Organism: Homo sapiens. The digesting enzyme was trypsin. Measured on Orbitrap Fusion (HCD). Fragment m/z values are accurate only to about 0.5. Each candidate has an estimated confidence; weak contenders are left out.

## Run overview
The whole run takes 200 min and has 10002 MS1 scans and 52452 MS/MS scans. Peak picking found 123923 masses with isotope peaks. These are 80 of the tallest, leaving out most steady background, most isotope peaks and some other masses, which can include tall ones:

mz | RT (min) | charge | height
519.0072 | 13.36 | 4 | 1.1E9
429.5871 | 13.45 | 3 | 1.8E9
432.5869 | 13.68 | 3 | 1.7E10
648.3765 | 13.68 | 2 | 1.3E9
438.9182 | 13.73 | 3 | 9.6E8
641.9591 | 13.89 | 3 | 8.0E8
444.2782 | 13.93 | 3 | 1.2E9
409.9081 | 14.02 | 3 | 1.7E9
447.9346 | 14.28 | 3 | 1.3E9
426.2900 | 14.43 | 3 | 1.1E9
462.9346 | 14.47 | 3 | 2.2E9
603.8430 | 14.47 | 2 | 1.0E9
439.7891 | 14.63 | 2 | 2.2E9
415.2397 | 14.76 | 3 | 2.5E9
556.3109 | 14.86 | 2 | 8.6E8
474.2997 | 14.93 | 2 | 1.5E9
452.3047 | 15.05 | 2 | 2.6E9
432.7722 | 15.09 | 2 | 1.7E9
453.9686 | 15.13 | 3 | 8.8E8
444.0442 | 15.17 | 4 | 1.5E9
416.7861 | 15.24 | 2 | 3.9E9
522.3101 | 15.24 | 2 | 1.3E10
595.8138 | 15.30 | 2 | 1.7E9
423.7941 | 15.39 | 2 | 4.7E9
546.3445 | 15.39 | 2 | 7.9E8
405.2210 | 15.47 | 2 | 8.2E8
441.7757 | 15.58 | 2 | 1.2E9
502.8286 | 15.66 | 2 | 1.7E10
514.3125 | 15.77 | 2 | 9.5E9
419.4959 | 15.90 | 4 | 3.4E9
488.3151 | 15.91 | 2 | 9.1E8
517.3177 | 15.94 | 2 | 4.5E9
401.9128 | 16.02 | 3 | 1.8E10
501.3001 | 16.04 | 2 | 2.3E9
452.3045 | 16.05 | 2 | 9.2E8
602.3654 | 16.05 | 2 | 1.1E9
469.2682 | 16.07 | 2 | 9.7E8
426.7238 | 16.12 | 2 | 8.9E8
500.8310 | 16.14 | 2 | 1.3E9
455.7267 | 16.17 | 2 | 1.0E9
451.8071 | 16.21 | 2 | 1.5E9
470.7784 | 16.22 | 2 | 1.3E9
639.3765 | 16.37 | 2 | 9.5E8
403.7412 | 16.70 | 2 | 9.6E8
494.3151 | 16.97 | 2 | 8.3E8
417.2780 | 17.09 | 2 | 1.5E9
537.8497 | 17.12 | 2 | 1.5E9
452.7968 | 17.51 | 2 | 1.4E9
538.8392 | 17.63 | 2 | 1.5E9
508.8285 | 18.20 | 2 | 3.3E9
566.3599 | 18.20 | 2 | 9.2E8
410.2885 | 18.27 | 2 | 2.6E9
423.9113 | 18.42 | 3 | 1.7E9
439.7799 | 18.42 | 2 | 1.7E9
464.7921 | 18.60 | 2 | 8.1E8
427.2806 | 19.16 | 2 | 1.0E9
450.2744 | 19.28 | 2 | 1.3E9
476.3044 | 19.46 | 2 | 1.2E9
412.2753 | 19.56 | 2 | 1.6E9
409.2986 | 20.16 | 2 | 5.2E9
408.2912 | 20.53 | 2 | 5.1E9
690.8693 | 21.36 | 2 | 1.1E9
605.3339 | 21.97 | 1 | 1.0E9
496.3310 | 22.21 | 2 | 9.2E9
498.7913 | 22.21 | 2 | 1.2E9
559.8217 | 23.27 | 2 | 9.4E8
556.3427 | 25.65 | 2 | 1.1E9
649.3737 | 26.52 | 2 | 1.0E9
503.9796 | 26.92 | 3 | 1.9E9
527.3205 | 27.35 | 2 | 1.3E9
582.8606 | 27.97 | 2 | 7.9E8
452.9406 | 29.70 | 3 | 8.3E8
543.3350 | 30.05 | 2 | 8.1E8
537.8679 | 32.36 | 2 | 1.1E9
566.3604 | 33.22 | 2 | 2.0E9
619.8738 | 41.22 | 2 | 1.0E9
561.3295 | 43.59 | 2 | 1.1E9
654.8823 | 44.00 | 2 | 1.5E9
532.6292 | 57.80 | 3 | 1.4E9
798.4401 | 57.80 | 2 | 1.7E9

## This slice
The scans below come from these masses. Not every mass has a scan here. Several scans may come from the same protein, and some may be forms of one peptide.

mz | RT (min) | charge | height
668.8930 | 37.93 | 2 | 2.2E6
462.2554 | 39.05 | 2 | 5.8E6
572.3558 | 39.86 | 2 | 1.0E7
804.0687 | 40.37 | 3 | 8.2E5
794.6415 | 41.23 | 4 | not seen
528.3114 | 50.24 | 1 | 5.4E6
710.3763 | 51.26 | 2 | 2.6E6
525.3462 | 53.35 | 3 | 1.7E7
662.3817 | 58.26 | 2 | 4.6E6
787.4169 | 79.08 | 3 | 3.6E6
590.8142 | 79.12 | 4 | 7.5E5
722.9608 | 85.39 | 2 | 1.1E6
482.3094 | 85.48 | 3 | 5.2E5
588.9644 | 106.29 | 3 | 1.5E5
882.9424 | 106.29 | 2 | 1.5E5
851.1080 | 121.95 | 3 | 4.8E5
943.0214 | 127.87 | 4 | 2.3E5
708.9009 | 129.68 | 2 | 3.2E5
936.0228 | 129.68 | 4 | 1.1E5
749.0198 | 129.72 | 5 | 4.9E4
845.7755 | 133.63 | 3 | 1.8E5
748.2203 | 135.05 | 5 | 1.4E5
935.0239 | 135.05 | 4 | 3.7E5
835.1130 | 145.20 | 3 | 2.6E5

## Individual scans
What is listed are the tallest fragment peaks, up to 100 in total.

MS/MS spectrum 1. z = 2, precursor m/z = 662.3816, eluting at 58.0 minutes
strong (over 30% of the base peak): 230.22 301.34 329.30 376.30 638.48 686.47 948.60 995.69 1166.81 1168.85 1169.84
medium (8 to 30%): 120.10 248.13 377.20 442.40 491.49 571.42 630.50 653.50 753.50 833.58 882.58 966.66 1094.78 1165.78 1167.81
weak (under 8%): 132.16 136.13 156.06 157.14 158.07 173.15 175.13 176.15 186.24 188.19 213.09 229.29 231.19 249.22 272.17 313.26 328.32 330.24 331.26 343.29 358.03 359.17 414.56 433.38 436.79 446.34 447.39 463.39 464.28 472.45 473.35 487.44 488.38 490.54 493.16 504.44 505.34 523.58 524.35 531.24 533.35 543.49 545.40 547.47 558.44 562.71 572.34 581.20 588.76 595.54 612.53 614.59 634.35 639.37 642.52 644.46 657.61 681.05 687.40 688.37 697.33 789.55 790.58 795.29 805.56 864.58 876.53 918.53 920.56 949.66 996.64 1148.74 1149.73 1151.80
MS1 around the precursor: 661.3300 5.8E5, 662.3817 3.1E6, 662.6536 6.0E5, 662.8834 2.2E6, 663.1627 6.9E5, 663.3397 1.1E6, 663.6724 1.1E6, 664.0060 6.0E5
Labelled peaks:
376.30	y1 +K(+229.16)
491.49	y2 +D
638.48	y3 +F
753.50	y4 +D
882.58	y5 +E
995.69	y6 +I
329.30	b1 +(+229.16)-V
442.40	b2 +I
571.42	b3 +E
686.47	b4 +D
833.58	b5 +F
948.60	b6 +D
473.35	y2-H2O
864.58	y5-H2O
301.34	a1
543.49	a3
805.56	a5
920.56	a6
653.50	parent-H2O²⁺
120.10	immonium F
377.20	y1 M+1
572.34	b3 M+1
639.37	y3 M+1
687.40	b4 M+1
949.66	b6 M+1
996.64	y6 M+1
Possible sequences:
1. (+229.16)-VIEDFDK(+229.16) - 99%
From: Testis-specific Y-encoded-like protein 2 (TSPYL2, Q9H2G4)

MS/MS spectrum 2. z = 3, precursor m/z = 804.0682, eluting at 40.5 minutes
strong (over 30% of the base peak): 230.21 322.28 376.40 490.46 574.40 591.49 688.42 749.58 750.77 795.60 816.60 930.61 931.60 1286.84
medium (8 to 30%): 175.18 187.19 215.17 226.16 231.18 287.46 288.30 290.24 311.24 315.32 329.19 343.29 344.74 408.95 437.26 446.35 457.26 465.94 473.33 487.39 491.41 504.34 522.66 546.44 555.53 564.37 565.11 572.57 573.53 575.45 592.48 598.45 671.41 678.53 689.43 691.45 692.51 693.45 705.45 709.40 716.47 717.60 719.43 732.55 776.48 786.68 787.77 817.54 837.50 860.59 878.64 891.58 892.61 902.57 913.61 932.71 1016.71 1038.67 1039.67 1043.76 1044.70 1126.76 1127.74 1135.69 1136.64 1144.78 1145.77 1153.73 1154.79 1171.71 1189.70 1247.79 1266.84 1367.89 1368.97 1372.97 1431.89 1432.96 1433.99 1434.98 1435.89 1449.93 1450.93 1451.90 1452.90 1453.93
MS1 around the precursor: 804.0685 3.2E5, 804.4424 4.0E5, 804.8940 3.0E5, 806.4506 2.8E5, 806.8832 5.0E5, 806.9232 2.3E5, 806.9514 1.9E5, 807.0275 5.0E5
Labelled peaks:
376.40	y1 +K(+229.16)
490.46	y2 +N
591.49	y3 +T
692.51	y4 +T
749.58	y5 +G
878.64	y6 +E
1038.67	y7 +C(+57.02)
1153.73	y8 +D
1266.84	y9 +L
1367.89	y10 +T
446.35	b2 +(+229.16)-DT
574.40	b3 +Q
688.42	b4 +N
816.60	b5 +Q
930.61	b6 +N
1144.78	b8 +IT
671.41	b4-NH3
546.44	a3
902.57	a6
491.41	y2 M+1
575.45	b3 M+1
592.48	y3 M+1
689.43	b4 M+1
693.45	y4 M+1
817.54	b5 M+1
931.60	b6 M+1
1039.67	y7 M+1
1154.79	y8 M+1
1368.97	y10 M+1
Possible sequences:
1. (+229.16)-DTQNQNITLDC(+57.02)EGTTNK(+229.16) - 99%
From: Inactive histone-lysine N-methyltransferase 2E (KMT2E, Q8IZD2)

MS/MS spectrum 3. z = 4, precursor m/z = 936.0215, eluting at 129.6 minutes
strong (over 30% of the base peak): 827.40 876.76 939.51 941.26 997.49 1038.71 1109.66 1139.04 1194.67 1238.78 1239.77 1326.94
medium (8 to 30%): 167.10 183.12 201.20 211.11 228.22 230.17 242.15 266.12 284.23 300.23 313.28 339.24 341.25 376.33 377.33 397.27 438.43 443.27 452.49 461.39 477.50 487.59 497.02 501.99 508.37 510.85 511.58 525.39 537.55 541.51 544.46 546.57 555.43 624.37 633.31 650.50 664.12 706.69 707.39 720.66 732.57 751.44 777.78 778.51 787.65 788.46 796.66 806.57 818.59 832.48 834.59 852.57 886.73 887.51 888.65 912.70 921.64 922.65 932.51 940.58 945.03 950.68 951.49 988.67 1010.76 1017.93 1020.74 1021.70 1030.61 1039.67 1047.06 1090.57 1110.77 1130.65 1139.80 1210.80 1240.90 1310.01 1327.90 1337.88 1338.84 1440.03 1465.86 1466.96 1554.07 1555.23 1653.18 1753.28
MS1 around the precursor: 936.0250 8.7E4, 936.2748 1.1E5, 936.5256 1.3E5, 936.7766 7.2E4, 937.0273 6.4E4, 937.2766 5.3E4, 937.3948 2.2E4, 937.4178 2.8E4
Labelled peaks:
376.33	y1 +K(+229.16)
732.57	y4 +PVC(+57.02)
888.65	y5 +R
1326.94	y9
664.12	y9²⁺
1440.03	y10 +L
720.66	y10²⁺
1554.07	y11 +N
777.78	y11²⁺
1653.18	y12 +V
827.40	y12²⁺
876.76	y13²⁺ +V
997.49	y15²⁺ +LQ
1047.06	y16²⁺ +V
1090.57	y17²⁺ +S
1139.04	y18²⁺ +P
650.50	b3 +(+229.16)-ETW(+3.99)
751.44	b4 +T
852.57	b5 +T
939.51	b6 +S
1038.71	b7 +V
1109.66	b8 +A
1238.78	b9 +E
1337.88	b10 +V
1465.86	b11 +Q
834.59	b5-H2O
377.33	y1 M+1
1039.67	b7 M+1
1110.77	b8 M+1
1239.77	b9 M+1
1327.90	y9 M+1
1338.84	b10 M+1
1466.96	b11 M+1
1555.23	y11 M+1
Possible sequences:
1. (+229.16)-ETW(+3.99)TTSVAEVQPSVLQVVNLPLVERPVC(+57.02)K(+229.16) - 90%
From: Prothrombin (F2, P00735, Bos taurus), a common contaminant

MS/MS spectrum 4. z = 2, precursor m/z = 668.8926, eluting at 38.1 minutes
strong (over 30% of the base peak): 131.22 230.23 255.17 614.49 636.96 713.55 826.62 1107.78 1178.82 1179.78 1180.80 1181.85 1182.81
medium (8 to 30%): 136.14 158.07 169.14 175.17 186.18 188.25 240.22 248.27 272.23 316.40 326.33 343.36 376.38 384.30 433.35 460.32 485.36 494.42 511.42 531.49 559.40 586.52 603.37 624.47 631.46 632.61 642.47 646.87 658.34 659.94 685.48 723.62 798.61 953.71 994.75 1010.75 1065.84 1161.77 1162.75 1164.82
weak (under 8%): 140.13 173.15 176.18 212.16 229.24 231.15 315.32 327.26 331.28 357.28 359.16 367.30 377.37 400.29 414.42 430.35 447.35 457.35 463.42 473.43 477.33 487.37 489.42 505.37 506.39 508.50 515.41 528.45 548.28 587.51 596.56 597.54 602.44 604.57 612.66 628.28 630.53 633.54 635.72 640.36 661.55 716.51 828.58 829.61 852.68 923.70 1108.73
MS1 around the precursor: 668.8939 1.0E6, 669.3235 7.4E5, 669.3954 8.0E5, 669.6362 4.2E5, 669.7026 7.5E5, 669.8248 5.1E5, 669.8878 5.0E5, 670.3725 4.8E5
Labelled peaks:
175.17	y1 +R
272.23	y2 +P
343.36	y3 +A
414.42	y4 +A
511.42	y5 +P
624.47	y6 +I
723.62	y7 +V
852.68	y8 +E
953.71	y9 +T
1010.75	y10 +G
384.30	b2 +(+229.16)-PG
485.36	b3 +T
614.49	b4 +E
713.55	b5 +V
826.62	b6 +I
923.70	b7 +P
994.75	b8 +A
1065.84	b9 +A
326.33	y3-NH3
494.42	y5-NH3
596.56	b4-H2O
457.35	a3
586.52	a4
798.61	a6
659.94	parent-H2O²⁺
Possible sequences:
1. (+229.16)-PGTEVIPAAPR - 99%
From: FLYWCH family member 2 (FLYWCH2, Q96CP2)

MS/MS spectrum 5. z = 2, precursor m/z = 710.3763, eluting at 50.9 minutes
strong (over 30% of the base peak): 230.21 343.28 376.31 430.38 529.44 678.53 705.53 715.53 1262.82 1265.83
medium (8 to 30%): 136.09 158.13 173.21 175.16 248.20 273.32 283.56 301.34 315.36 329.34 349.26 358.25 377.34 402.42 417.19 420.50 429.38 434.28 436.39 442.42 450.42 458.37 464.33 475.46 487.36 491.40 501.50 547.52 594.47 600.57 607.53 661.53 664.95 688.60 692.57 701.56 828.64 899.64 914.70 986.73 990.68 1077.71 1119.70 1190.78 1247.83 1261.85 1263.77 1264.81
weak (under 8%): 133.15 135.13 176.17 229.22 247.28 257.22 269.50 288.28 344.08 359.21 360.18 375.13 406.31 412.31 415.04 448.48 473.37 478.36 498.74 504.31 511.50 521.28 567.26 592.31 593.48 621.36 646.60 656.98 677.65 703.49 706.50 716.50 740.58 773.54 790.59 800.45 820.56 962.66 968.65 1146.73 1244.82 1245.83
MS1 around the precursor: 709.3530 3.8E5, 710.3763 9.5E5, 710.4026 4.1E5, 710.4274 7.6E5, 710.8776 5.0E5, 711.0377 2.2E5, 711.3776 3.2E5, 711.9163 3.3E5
Labelled peaks:
175.16	y1 +R
434.28	y3 +C(+57.02)V
521.28	y4 +S
705.53	y6 +LA
820.56	y7 +D
990.68	y9 +GL
1119.70	y10 +E
301.34	b1 +(+229.16)-A
430.38	b2 +E
487.36	b3 +G
600.57	b4 +L
715.53	b5 +D
828.64	b6 +L
899.64	b7 +A
986.73	b8 +S
1146.73	b9 +C(+57.02)
1245.83	b10 +V
257.22	y2-NH3
504.31	y4-NH3
412.31	b2-H2O
968.65	b8-H2O
273.32	a1
402.42	a2
701.56	parent-H2O²⁺
706.50	y6 M+1
716.50	b5 M+1
Possible sequences:
1. (+229.16)-AEGLDLASC(+57.02)VR - 99%
From: ATP-dependent RNA helicase DDX55 (DDX55, Q8NHQ9)

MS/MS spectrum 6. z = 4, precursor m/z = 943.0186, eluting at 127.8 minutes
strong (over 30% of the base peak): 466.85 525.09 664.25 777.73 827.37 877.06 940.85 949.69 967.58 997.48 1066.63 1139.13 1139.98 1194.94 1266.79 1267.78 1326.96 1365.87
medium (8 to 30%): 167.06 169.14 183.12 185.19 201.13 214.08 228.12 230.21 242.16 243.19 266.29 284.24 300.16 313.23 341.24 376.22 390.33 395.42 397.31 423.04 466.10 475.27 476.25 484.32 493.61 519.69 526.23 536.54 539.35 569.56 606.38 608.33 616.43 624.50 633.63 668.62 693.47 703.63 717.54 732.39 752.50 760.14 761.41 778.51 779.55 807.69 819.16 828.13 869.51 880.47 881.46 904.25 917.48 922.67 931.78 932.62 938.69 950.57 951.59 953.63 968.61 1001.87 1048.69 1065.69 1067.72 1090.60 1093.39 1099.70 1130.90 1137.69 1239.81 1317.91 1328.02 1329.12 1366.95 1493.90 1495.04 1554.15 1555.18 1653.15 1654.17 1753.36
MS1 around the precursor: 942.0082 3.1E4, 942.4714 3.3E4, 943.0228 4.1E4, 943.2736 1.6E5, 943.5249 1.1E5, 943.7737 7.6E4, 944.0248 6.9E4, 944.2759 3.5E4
Relative to scan 3, this peptide measures about 27.99 Da heavier. The peaks in common include that scan's y9²⁺, y11, y11²⁺, y12, y12²⁺, y15²⁺, y17²⁺ and y18²⁺. Moved by the same mass: scan 3's b6 to 967.58, b7 to 1066.63, b8 to 1137.69, b9 to 1266.79, b10 to 1365.87.
Labelled peaks:
536.54	y2 +C(+57.02)K(+229.16)
1326.96	y9
664.25	y9²⁺
1554.15	y11 +NL
777.73	y11²⁺
1653.15	y12 +V
827.37	y12²⁺
940.85	y14²⁺ +QV
997.48	y15²⁺ +L
1090.60	y17²⁺ +SV
1139.13	y18²⁺ +P
967.58	b6
1066.63	b7 +V
1137.69	b8 +A
1266.79	b9 +E
1365.87	b10 +V
1493.90	b11 +Q
949.69	b6-H2O
1048.69	b7-H2O
1099.70	b18-H2O²⁺ or y7-NH3
938.69	parent-H2O⁴⁺
950.57	b6-H2O M+1
968.61	b6 M+1
1067.72	b7 M+1
1328.02	y9 M+1
1366.95	b10 M+1
1495.04	b11 M+1
1555.18	y11 M+1
1654.17	y12 M+1
Possible sequences:
1. (+229.16)-ETW(+31.99)TTSVAEVQPSVLQVVNLPLVERPVC(+57.02)K(+229.16) - 80%
From: Prothrombin (F2, P00735, Bos taurus), a common contaminant, if the peptide is right

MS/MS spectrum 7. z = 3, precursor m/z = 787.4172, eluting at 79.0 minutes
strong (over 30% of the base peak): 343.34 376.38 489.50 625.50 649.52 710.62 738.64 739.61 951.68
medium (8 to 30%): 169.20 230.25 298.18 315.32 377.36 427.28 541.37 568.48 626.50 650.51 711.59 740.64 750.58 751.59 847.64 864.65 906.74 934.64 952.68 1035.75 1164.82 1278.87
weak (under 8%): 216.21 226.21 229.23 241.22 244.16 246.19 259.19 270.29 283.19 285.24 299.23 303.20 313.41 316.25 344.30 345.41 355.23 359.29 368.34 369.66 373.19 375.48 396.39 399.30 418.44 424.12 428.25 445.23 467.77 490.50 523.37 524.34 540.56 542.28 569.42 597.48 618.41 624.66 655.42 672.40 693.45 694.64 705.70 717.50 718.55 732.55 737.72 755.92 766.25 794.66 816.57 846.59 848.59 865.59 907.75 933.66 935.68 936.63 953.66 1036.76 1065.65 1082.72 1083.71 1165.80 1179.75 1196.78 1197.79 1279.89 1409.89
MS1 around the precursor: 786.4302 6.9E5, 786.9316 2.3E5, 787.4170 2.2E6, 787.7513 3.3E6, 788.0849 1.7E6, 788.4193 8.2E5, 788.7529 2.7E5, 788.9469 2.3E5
Labelled peaks:
376.38	y1 +K(+229.16)
489.50	y2 +L
649.52	y3 +C(+57.02)
750.58	y4 +T
864.65	y5 +N
951.68	y6 +S
1082.72	y7 +M
1196.78	y8 +N
343.34	b1 +(+229.16)-L
568.48	b3 +PQ
625.50	b4 +G
738.64	b5 +L
906.74	b7 +PA
1035.75	b8 +E
1164.82	b9 +E
1278.87	b10 +N
1409.89	b11 +M
732.55	y4-H2O
846.59	y5-H2O
933.66	y6-H2O
934.64	y6-NH3
1065.65	y7-NH3
1179.75	y8-NH3
315.32	a1
540.56	a3
710.62	a5
847.64	y5-NH3 or b14-H2O²⁺
377.36	y1 M+1
490.50	y2 M+1
569.42	b3 M+1
626.50	b4 M+1
650.51	y3 M+1
739.61	b5 M+1
751.59	y4 M+1
865.59	y5 M+1
907.75	b7 M+1
935.68	y6-NH3 M+1
952.68	y6 M+1
1036.76	b8 M+1
1083.71	y7 M+1
1165.80	b9 M+1
1197.79	y8 M+1
1279.89	b10 M+1
Possible sequences:
1. (+229.16)-LPQGLPAEENMSNTC(+57.02)LK(+229.16) - 99%
From: Large ribosomal subunit protein uL30m (MRPL30, Q8TCC3)

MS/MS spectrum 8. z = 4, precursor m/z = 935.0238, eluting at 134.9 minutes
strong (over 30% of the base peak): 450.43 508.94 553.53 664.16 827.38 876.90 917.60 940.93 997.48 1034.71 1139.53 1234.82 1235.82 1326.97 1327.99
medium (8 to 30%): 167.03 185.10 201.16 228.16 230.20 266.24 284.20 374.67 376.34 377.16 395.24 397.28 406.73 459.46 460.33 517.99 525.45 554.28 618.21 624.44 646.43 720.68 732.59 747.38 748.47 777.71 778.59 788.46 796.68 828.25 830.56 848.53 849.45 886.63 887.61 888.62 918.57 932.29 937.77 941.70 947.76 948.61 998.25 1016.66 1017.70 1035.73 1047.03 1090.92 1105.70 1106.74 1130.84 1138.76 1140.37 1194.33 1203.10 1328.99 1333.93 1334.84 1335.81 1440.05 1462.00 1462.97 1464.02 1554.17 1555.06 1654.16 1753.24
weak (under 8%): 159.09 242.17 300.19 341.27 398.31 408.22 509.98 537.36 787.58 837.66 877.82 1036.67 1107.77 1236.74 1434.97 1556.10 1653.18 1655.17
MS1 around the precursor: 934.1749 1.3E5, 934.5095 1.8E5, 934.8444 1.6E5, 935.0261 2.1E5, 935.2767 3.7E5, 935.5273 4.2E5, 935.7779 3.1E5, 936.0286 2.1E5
Compared with scan 3, the neutral mass is about 3.99 Da lighter. Recurring here: scan 3's y11, y11²⁺, y12, y12²⁺, y13²⁺, y15²⁺, y16²⁺ and y18²⁺. Shifted by that mass: that scan's b3 to 646.43, b4 to 747.38, b5 to 848.53, b7 to 1034.71, b8 to 1105.70.
Labelled peaks:
376.34	y1 +K(+229.16)
732.59	y4 +PVC(+57.02)
1326.97	y9
664.16	y9²⁺
1440.05	y10 +L
720.68	y10²⁺
1554.17	y11 +N
777.71	y11²⁺
1653.18	y12 +V
827.38	y12²⁺
876.90	y13²⁺ +V
940.93	y14²⁺ +Q
997.48	y15²⁺ +L
1047.03	y16²⁺ +V
1138.76	y18²⁺ +PS
1203.10	y19²⁺ +Q
646.43	b3 +(+229.16)-ETW
747.38	b4 +T
848.53	b5 +T
1034.71	b7 +SV
1105.70	b8 +A
553.53	b8²⁺
1234.82	b9 +E
1333.93	b10 +V
1462.00	b11 +Q
830.56	b5-H2O
917.60	b6-H2O
1016.66	b7-H2O
159.09	immonium W
748.47	b4 M+1
849.45	b5 M+1
918.57	b6-H2O M+1
1035.73	b7 M+1
1235.82	b9 M+1
1327.99	y9 M+1
1334.84	b10 M+1
1555.06	y11 M+1
Possible sequences:
1. (+229.16)-ETWTTSVAEVQPSVLQVVNLPLVERPVC(+57.02)K(+229.16) - 99%
From: Prothrombin (F2, P00735, Bos taurus), a common contaminant

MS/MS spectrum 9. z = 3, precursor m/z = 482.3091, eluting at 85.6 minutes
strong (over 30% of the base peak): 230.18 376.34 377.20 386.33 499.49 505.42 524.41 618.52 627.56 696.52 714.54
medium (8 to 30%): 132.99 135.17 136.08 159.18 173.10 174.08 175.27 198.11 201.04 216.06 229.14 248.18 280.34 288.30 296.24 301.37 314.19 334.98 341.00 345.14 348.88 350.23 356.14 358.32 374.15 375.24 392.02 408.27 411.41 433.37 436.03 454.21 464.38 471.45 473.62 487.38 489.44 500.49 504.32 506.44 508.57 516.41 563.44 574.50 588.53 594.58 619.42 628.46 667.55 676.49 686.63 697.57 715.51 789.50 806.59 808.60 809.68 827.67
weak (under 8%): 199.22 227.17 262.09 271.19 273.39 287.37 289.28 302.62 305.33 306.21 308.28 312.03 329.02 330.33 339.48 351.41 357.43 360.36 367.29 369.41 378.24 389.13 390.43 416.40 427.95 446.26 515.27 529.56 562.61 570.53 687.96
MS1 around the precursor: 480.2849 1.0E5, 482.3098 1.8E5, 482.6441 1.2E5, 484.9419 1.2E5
Labelled peaks:
376.34	y1 +K(+229.16)
505.42	y2 +E
618.52	y3 +I
287.37	b1 +(+229.16)-G
386.33	b2 +V
499.49	b3 +L
627.56	b4 +Q
714.54	b5 +S
827.67	b6 +L
487.38	y2-H2O
305.33	b4-H2O²⁺
696.52	b5-H2O
500.49	b3 M+1
506.44	y2 M+1
619.42	y3 M+1
628.46	b4 M+1
697.57	b5-H2O M+1
715.51	b5 M+1
Possible sequences:
1. (+229.16)-GVLQSLIEK(+229.16) - 99%
From: Protein strawberry notch homolog 1 (SBNO1, A3KN83)

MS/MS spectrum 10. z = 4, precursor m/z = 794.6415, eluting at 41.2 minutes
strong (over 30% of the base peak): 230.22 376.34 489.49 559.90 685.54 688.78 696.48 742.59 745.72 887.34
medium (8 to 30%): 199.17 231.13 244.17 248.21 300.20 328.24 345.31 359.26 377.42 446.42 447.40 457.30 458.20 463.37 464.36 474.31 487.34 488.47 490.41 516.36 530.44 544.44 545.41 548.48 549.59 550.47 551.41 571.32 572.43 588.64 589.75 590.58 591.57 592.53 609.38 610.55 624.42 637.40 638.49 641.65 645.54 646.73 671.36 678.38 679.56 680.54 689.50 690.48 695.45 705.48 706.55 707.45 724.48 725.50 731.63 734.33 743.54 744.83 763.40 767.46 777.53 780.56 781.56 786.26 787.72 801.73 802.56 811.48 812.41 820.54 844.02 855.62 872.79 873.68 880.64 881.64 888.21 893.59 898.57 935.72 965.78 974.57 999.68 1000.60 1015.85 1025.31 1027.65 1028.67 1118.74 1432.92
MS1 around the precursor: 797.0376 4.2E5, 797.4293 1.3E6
Labelled peaks:
376.34	y1 +K(+229.16)
489.49	y2 +I
590.58	y3 +T
705.48	y4 +D
820.54	y5 +D
345.31	b1 +(+229.16)-D
474.31	b2 +E
637.40	b3 +Y
724.48	b4 +S
811.48	b5 +S
898.57	b6 +S
1027.65	b7 +E
887.34	b12²⁺
802.56	y5-H2O
609.38	a3
696.48	a4
935.72	b13²⁺ or y6
377.42	y1 M+1
591.57	y3 M+1
725.50	b4 M+1
812.41	b5 M+1
1028.67	b7 M+1
Possible sequences:
1. (+229.16)-DEYSSSETTGEK(+229.16)PEQNDDDTIK(+229.16) - 99%
From: Biorientation of chromosomes in cell division protein 1-like 1 (BOD1L1, Q8NFC6)

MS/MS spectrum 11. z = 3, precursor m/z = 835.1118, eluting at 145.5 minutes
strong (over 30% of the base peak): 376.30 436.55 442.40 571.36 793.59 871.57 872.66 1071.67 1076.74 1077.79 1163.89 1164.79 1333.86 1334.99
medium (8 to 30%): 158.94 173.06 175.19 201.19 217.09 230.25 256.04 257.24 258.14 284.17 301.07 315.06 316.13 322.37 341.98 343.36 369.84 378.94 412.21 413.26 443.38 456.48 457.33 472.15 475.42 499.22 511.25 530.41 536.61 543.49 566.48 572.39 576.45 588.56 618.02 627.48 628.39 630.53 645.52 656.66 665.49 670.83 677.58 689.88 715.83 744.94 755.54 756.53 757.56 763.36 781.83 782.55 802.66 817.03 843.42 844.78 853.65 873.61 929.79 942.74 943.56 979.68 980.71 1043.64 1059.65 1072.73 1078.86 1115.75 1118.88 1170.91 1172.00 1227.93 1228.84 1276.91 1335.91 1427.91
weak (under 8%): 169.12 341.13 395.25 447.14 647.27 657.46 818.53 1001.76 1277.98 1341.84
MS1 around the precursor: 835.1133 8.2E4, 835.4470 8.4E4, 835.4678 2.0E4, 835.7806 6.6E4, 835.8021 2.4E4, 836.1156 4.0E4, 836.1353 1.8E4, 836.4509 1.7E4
Labelled peaks:
175.19	y1 +R
322.37	y2 +F
566.48	y4 +ML
665.49	y5 +V
793.59	y6 +Q
979.68	y7 +W
1076.74	y8 +P
1163.89	y9 +S
1276.91	y10 +L
1333.86	y11 +G
781.83	y13²⁺ +EV
817.03	y14²⁺ +A
343.36	b1 +(+229.16)-I
442.40	b2 +V
571.36	b3 +E
756.53	b5 +GQ
871.57	b6 +D
436.55	b6²⁺
942.74	b7 +A
1071.67	b8 +E
1427.91	b12
1059.65	y8-NH3
543.49	a3
1043.64	a8
443.38	b2 M+1
572.39	b3 M+1
757.56	b5 M+1
872.66	b6 M+1
943.56	b7 M+1
980.71	y7 M+1
1072.73	b8 M+1
1077.79	y8 M+1
1164.79	y9 M+1
1277.98	y10 M+1
1334.99	y11 M+1
Possible sequences:
1. (+229.16)-IVEGQDAEVGLSPWQVMLFR - 99%
From: Prothrombin (F2, P00735, Bos taurus), a common contaminant

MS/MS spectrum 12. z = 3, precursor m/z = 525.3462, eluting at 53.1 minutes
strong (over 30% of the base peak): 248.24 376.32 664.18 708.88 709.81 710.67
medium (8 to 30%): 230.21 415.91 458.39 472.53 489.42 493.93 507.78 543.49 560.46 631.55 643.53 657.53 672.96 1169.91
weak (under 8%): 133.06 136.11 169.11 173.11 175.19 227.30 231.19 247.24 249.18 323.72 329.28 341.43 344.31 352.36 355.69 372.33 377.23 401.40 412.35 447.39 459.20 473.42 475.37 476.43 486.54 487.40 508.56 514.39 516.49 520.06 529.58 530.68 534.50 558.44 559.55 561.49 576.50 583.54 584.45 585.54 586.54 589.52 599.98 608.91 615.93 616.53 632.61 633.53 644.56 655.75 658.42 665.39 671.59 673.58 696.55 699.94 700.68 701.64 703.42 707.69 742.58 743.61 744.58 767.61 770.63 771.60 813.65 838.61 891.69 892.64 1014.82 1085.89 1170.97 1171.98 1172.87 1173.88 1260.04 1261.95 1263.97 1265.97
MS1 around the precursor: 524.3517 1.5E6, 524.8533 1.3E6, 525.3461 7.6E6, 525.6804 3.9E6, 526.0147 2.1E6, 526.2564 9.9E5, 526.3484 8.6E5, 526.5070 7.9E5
Labelled peaks:
376.32	y1 +K(+229.16)
489.42	y2 +L
560.46	y3 +A
657.53	b4
329.28	b4²⁺
1014.82	b5 +K(+229.16)
507.78	b5²⁺
543.49	b6²⁺ +A
599.98	b7²⁺ +L
377.23	y1 M+1
561.49	y3 M+1
Possible sequences:
1. (+229.16)-DALQK(+229.16)ALK(+229.16) - 90%
From: Delta-1-pyrroline-5-carboxylate dehydrogenase, mitochondrial (ALDH4A1, P30038)

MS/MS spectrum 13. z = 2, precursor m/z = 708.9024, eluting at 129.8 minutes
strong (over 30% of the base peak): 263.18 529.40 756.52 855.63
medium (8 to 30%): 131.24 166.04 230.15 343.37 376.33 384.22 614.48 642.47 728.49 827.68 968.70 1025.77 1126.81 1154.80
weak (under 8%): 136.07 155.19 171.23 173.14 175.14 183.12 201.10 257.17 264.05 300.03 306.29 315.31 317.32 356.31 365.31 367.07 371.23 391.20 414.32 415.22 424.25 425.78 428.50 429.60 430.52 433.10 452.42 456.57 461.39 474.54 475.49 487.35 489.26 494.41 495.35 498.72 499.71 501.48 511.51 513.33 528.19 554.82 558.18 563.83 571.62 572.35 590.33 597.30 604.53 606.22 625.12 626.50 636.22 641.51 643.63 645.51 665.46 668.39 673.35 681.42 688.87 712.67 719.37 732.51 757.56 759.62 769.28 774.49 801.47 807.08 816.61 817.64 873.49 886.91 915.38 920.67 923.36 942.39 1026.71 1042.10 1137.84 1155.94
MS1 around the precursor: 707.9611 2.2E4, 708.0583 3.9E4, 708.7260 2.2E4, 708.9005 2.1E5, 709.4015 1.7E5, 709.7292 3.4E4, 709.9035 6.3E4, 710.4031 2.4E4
Labelled peaks:
166.04	y1 +F
263.18	y2 +P
343.37	b1 +(+229.16)-L
529.40	b3 +GE
642.47	b4 +I
756.52	b5 +N
855.63	b6 +V
968.70	b7 +I
1025.77	b8 +G
1154.80	b9 +E
315.31	a1
501.48	a3
614.48	a4
728.49	a5
827.68	a6
1126.81	a9
643.63	b4 M+1
1026.71	b8 M+1
1155.94	b9 M+1
Possible sequences:
1. (+229.16)-LGEINVIGEPF - 99%
From: DNA replication licensing factor MCM4 (MCM4, P33991)

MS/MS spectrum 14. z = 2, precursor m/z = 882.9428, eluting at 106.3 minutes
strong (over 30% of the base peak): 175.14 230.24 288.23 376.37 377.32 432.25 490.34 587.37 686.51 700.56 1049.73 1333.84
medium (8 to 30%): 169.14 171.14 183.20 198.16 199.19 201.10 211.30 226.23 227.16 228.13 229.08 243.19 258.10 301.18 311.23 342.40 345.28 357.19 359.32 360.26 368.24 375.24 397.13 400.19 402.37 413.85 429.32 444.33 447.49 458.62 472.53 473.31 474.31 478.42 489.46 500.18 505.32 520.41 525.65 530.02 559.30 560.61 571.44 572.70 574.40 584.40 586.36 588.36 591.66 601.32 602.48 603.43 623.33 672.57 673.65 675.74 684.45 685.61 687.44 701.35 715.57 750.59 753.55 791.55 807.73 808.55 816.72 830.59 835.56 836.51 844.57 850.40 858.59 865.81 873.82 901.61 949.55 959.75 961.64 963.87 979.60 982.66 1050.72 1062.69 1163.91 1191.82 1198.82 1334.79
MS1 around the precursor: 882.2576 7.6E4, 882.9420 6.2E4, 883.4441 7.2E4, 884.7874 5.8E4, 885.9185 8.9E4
Labelled peaks:
175.14	y1 +R
574.40	y5
1333.84	y11
432.25	b2 +(+229.16)-SD
836.51	b5 +PFC(+57.02)
949.55	b6 +L
1062.69	b7 +L
1191.82	b8 +E
1334.79	y11 M+1
Possible sequences:
1. (+229.16)-SDPFC(+57.02)LLELGNDR - 95%
From: Multiple C2 and transmembrane domain-containing protein 2 (MCTP2, Q6DN12)

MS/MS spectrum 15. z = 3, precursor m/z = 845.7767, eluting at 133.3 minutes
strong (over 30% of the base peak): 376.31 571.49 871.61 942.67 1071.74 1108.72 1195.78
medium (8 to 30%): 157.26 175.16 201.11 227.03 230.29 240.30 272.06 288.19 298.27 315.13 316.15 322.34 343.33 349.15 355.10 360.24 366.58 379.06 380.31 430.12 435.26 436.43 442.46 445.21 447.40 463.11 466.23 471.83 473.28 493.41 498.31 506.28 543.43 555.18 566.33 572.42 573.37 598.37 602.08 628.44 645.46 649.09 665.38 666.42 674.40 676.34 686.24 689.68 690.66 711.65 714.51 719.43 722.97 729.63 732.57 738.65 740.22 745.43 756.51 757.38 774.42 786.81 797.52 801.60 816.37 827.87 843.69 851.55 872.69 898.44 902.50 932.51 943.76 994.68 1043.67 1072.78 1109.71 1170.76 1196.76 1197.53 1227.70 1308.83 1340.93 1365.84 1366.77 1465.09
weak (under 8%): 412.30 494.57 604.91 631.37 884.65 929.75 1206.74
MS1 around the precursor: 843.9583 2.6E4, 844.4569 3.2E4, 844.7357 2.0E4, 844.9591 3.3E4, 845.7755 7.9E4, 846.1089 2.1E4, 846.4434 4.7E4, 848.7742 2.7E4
Against scan 11, this peptide measures about 31.99 Da heavier. Shared peaks include scan 11's b5, b6, b7, b8, y1, y2, y4 and y5. Shifted by that mass, divided by the ion's charge: scan 11's y8 to 1108.72, y9 to 1195.78, y10 to 1308.83, y11 to 1365.84, y13²⁺ to 797.52.
Labelled peaks:
175.16	y1 +R
322.34	y2 +F
435.26	y3 +L
566.33	y4 +M
665.38	y5 +V
1108.72	y8 +PW(+31.99)Q
1195.78	y9 +S
1308.83	y10 +L
1365.84	y11 +G
797.52	y13²⁺ +EV
343.33	b1 +(+229.16)-I
442.46	b2 +V
571.49	b3 +E
628.44	b4 +G
756.51	b5 +Q
871.61	b6 +D
942.67	b7 +A
1071.74	b8 +E
1170.76	b9 +V
1227.70	b10 +G
1340.93	b11 +L
714.51	b12²⁺ +S
157.26	y1-H2O
1043.67	a8
572.42	b3 M+1
666.42	y5 M+1
757.38	b5 M+1
872.69	b6 M+1
943.76	b7 M+1
1072.78	b8 M+1
1109.71	y8 M+1
1196.76	y9 M+1
1366.77	y11 M+1
Possible sequences:
1. (+229.16)-IVEGQDAEVGLSPW(+31.99)QVMLFR - 85%
From: Prothrombin (F2, P00735, Bos taurus), a common contaminant

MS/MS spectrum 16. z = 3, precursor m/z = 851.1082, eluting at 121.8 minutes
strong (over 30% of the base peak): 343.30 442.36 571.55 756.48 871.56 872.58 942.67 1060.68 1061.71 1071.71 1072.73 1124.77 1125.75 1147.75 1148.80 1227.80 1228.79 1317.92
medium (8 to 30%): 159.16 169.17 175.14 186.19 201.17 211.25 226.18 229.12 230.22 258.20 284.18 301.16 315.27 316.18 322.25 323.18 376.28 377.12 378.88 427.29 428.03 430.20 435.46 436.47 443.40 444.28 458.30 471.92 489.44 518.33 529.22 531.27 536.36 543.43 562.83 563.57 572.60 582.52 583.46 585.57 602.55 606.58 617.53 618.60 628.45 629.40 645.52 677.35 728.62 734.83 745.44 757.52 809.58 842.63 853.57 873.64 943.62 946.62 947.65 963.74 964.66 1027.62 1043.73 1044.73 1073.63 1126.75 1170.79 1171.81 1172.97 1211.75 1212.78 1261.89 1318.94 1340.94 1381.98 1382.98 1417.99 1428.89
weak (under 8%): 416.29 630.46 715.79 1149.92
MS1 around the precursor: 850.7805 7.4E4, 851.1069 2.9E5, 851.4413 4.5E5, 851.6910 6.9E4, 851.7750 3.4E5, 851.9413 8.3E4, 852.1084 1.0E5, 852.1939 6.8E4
Compared with scan 15, the neutral mass is about 15.99 Da heavier. Recurring here: scan 15's b7, b8, b9, b10, b11, y1, y2 and y3. Shifted by that mass: that scan's y4 to 582.52, y8 to 1124.77, y9 to 1211.75, y11 to 1381.98.
Labelled peaks:
175.14	y1 +R
322.25	y2 +F
435.46	y3 +L
582.52	y4 +M(+15.99)
809.58	y6 +QV
1027.62	y7 +W(+31.99)
1124.77	y8 +P
1211.75	y9 +S
606.58	y9²⁺
1381.98	y11 +GL
343.30	b1 +(+229.16)-I
442.36	b2 +V
571.55	b3 +E
628.45	b4 +G
756.48	b5 +Q
871.56	b6 +D
942.67	b7 +A
1071.71	b8 +E
1170.79	b9 +V
1227.80	b10 +G
1340.94	b11 +L
853.57	b6-H2O
543.43	a3
443.40	b2 M+1
572.60	b3 M+1
629.40	b4 M+1
757.52	b5 M+1
872.58	b6 M+1
943.62	b7 M+1
1072.73	b8 M+1
1125.75	y8 M+1
1171.81	b9 M+1
1212.78	y9 M+1
1228.79	b10 M+1
Possible sequences:
1. (+229.16)-IVEGQDAEVGLSPW(+31.99)QVM(+15.99)LFR - 90%
From: Prothrombin (F2, P00735, Bos taurus), a common contaminant

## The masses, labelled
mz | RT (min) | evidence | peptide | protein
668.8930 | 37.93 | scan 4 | (+229.16)-PGTEVIPAAPR | FLYWCH2
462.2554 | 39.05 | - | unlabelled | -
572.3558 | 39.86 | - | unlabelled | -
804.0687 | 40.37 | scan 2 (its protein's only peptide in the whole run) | (+229.16)-DTQNQNITLDC(+57.02)EGTTNK(+229.16) | KMT2E (rests on one peptide)
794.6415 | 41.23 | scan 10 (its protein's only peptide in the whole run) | (+229.16)-DEYSSSETTGEK(+229.16)PEQNDDDTIK(+229.16) | BOD1L1 (rests on one peptide)
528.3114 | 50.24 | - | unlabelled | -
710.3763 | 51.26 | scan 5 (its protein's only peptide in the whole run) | (+229.16)-AEGLDLASC(+57.02)VR | DDX55 (rests on one peptide)
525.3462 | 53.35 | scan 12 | (+229.16)-DALQK(+229.16)ALK(+229.16) | ALDH4A1
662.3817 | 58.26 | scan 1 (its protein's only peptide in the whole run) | (+229.16)-VIEDFDK(+229.16) | TSPYL2 (rests on one peptide)
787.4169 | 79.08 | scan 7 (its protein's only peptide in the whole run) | (+229.16)-LPQGLPAEENMSNTC(+57.02)LK(+229.16) | MRPL30 (rests on one peptide)
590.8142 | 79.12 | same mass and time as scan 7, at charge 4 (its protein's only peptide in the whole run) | (+229.16)-LPQGLPAEENMSNTC(+57.02)LK(+229.16) | MRPL30 (rests on one peptide)
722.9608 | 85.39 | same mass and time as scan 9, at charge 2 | (+229.16)-GVLQSLIEK(+229.16) | SBNO1
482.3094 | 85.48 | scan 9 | (+229.16)-GVLQSLIEK(+229.16) | SBNO1
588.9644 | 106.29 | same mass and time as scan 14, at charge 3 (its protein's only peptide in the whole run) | (+229.16)-SDPFC(+57.02)LLELGNDR | MCTP2 (rests on one peptide)
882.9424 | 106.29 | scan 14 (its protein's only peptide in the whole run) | (+229.16)-SDPFC(+57.02)LLELGNDR | MCTP2 (rests on one peptide)
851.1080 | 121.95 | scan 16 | (+229.16)-IVEGQDAEVGLSPW(+31.99)QVM(+15.99)LFR | F2 of Bos taurus, a contaminant
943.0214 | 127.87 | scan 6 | (+229.16)-ETW(+31.99)TTSVAEVQPSVLQVVNLPLVERPVC(+57.02)K(+229.16) (uncertain) | F2 of Bos taurus, a contaminant, if the peptide is right
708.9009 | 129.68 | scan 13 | (+229.16)-LGEINVIGEPF | MCM4
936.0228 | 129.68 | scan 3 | (+229.16)-ETW(+3.99)TTSVAEVQPSVLQVVNLPLVERPVC(+57.02)K(+229.16) | F2 of Bos taurus, a contaminant
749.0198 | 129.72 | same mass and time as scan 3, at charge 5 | (+229.16)-ETW(+3.99)TTSVAEVQPSVLQVVNLPLVERPVC(+57.02)K(+229.16) | F2 of Bos taurus, a contaminant
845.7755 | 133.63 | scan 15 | (+229.16)-IVEGQDAEVGLSPW(+31.99)QVMLFR | F2 of Bos taurus, a contaminant
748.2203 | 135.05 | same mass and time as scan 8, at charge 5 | (+229.16)-ETWTTSVAEVQPSVLQVVNLPLVERPVC(+57.02)K(+229.16) | F2 of Bos taurus, a contaminant
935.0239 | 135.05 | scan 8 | (+229.16)-ETWTTSVAEVQPSVLQVVNLPLVERPVC(+57.02)K(+229.16) | F2 of Bos taurus, a contaminant
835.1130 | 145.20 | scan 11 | (+229.16)-IVEGQDAEVGLSPWQVMLFR | F2 of Bos taurus, a contaminant

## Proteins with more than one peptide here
- Scans 3, 8, 11, 15 and 16: 2 peptides of Prothrombin (F2, P00735, Bos taurus), a common contaminant. These scans cover residues 367-386 and 512-540 of its 625 residues. Scan 6 may belong here too.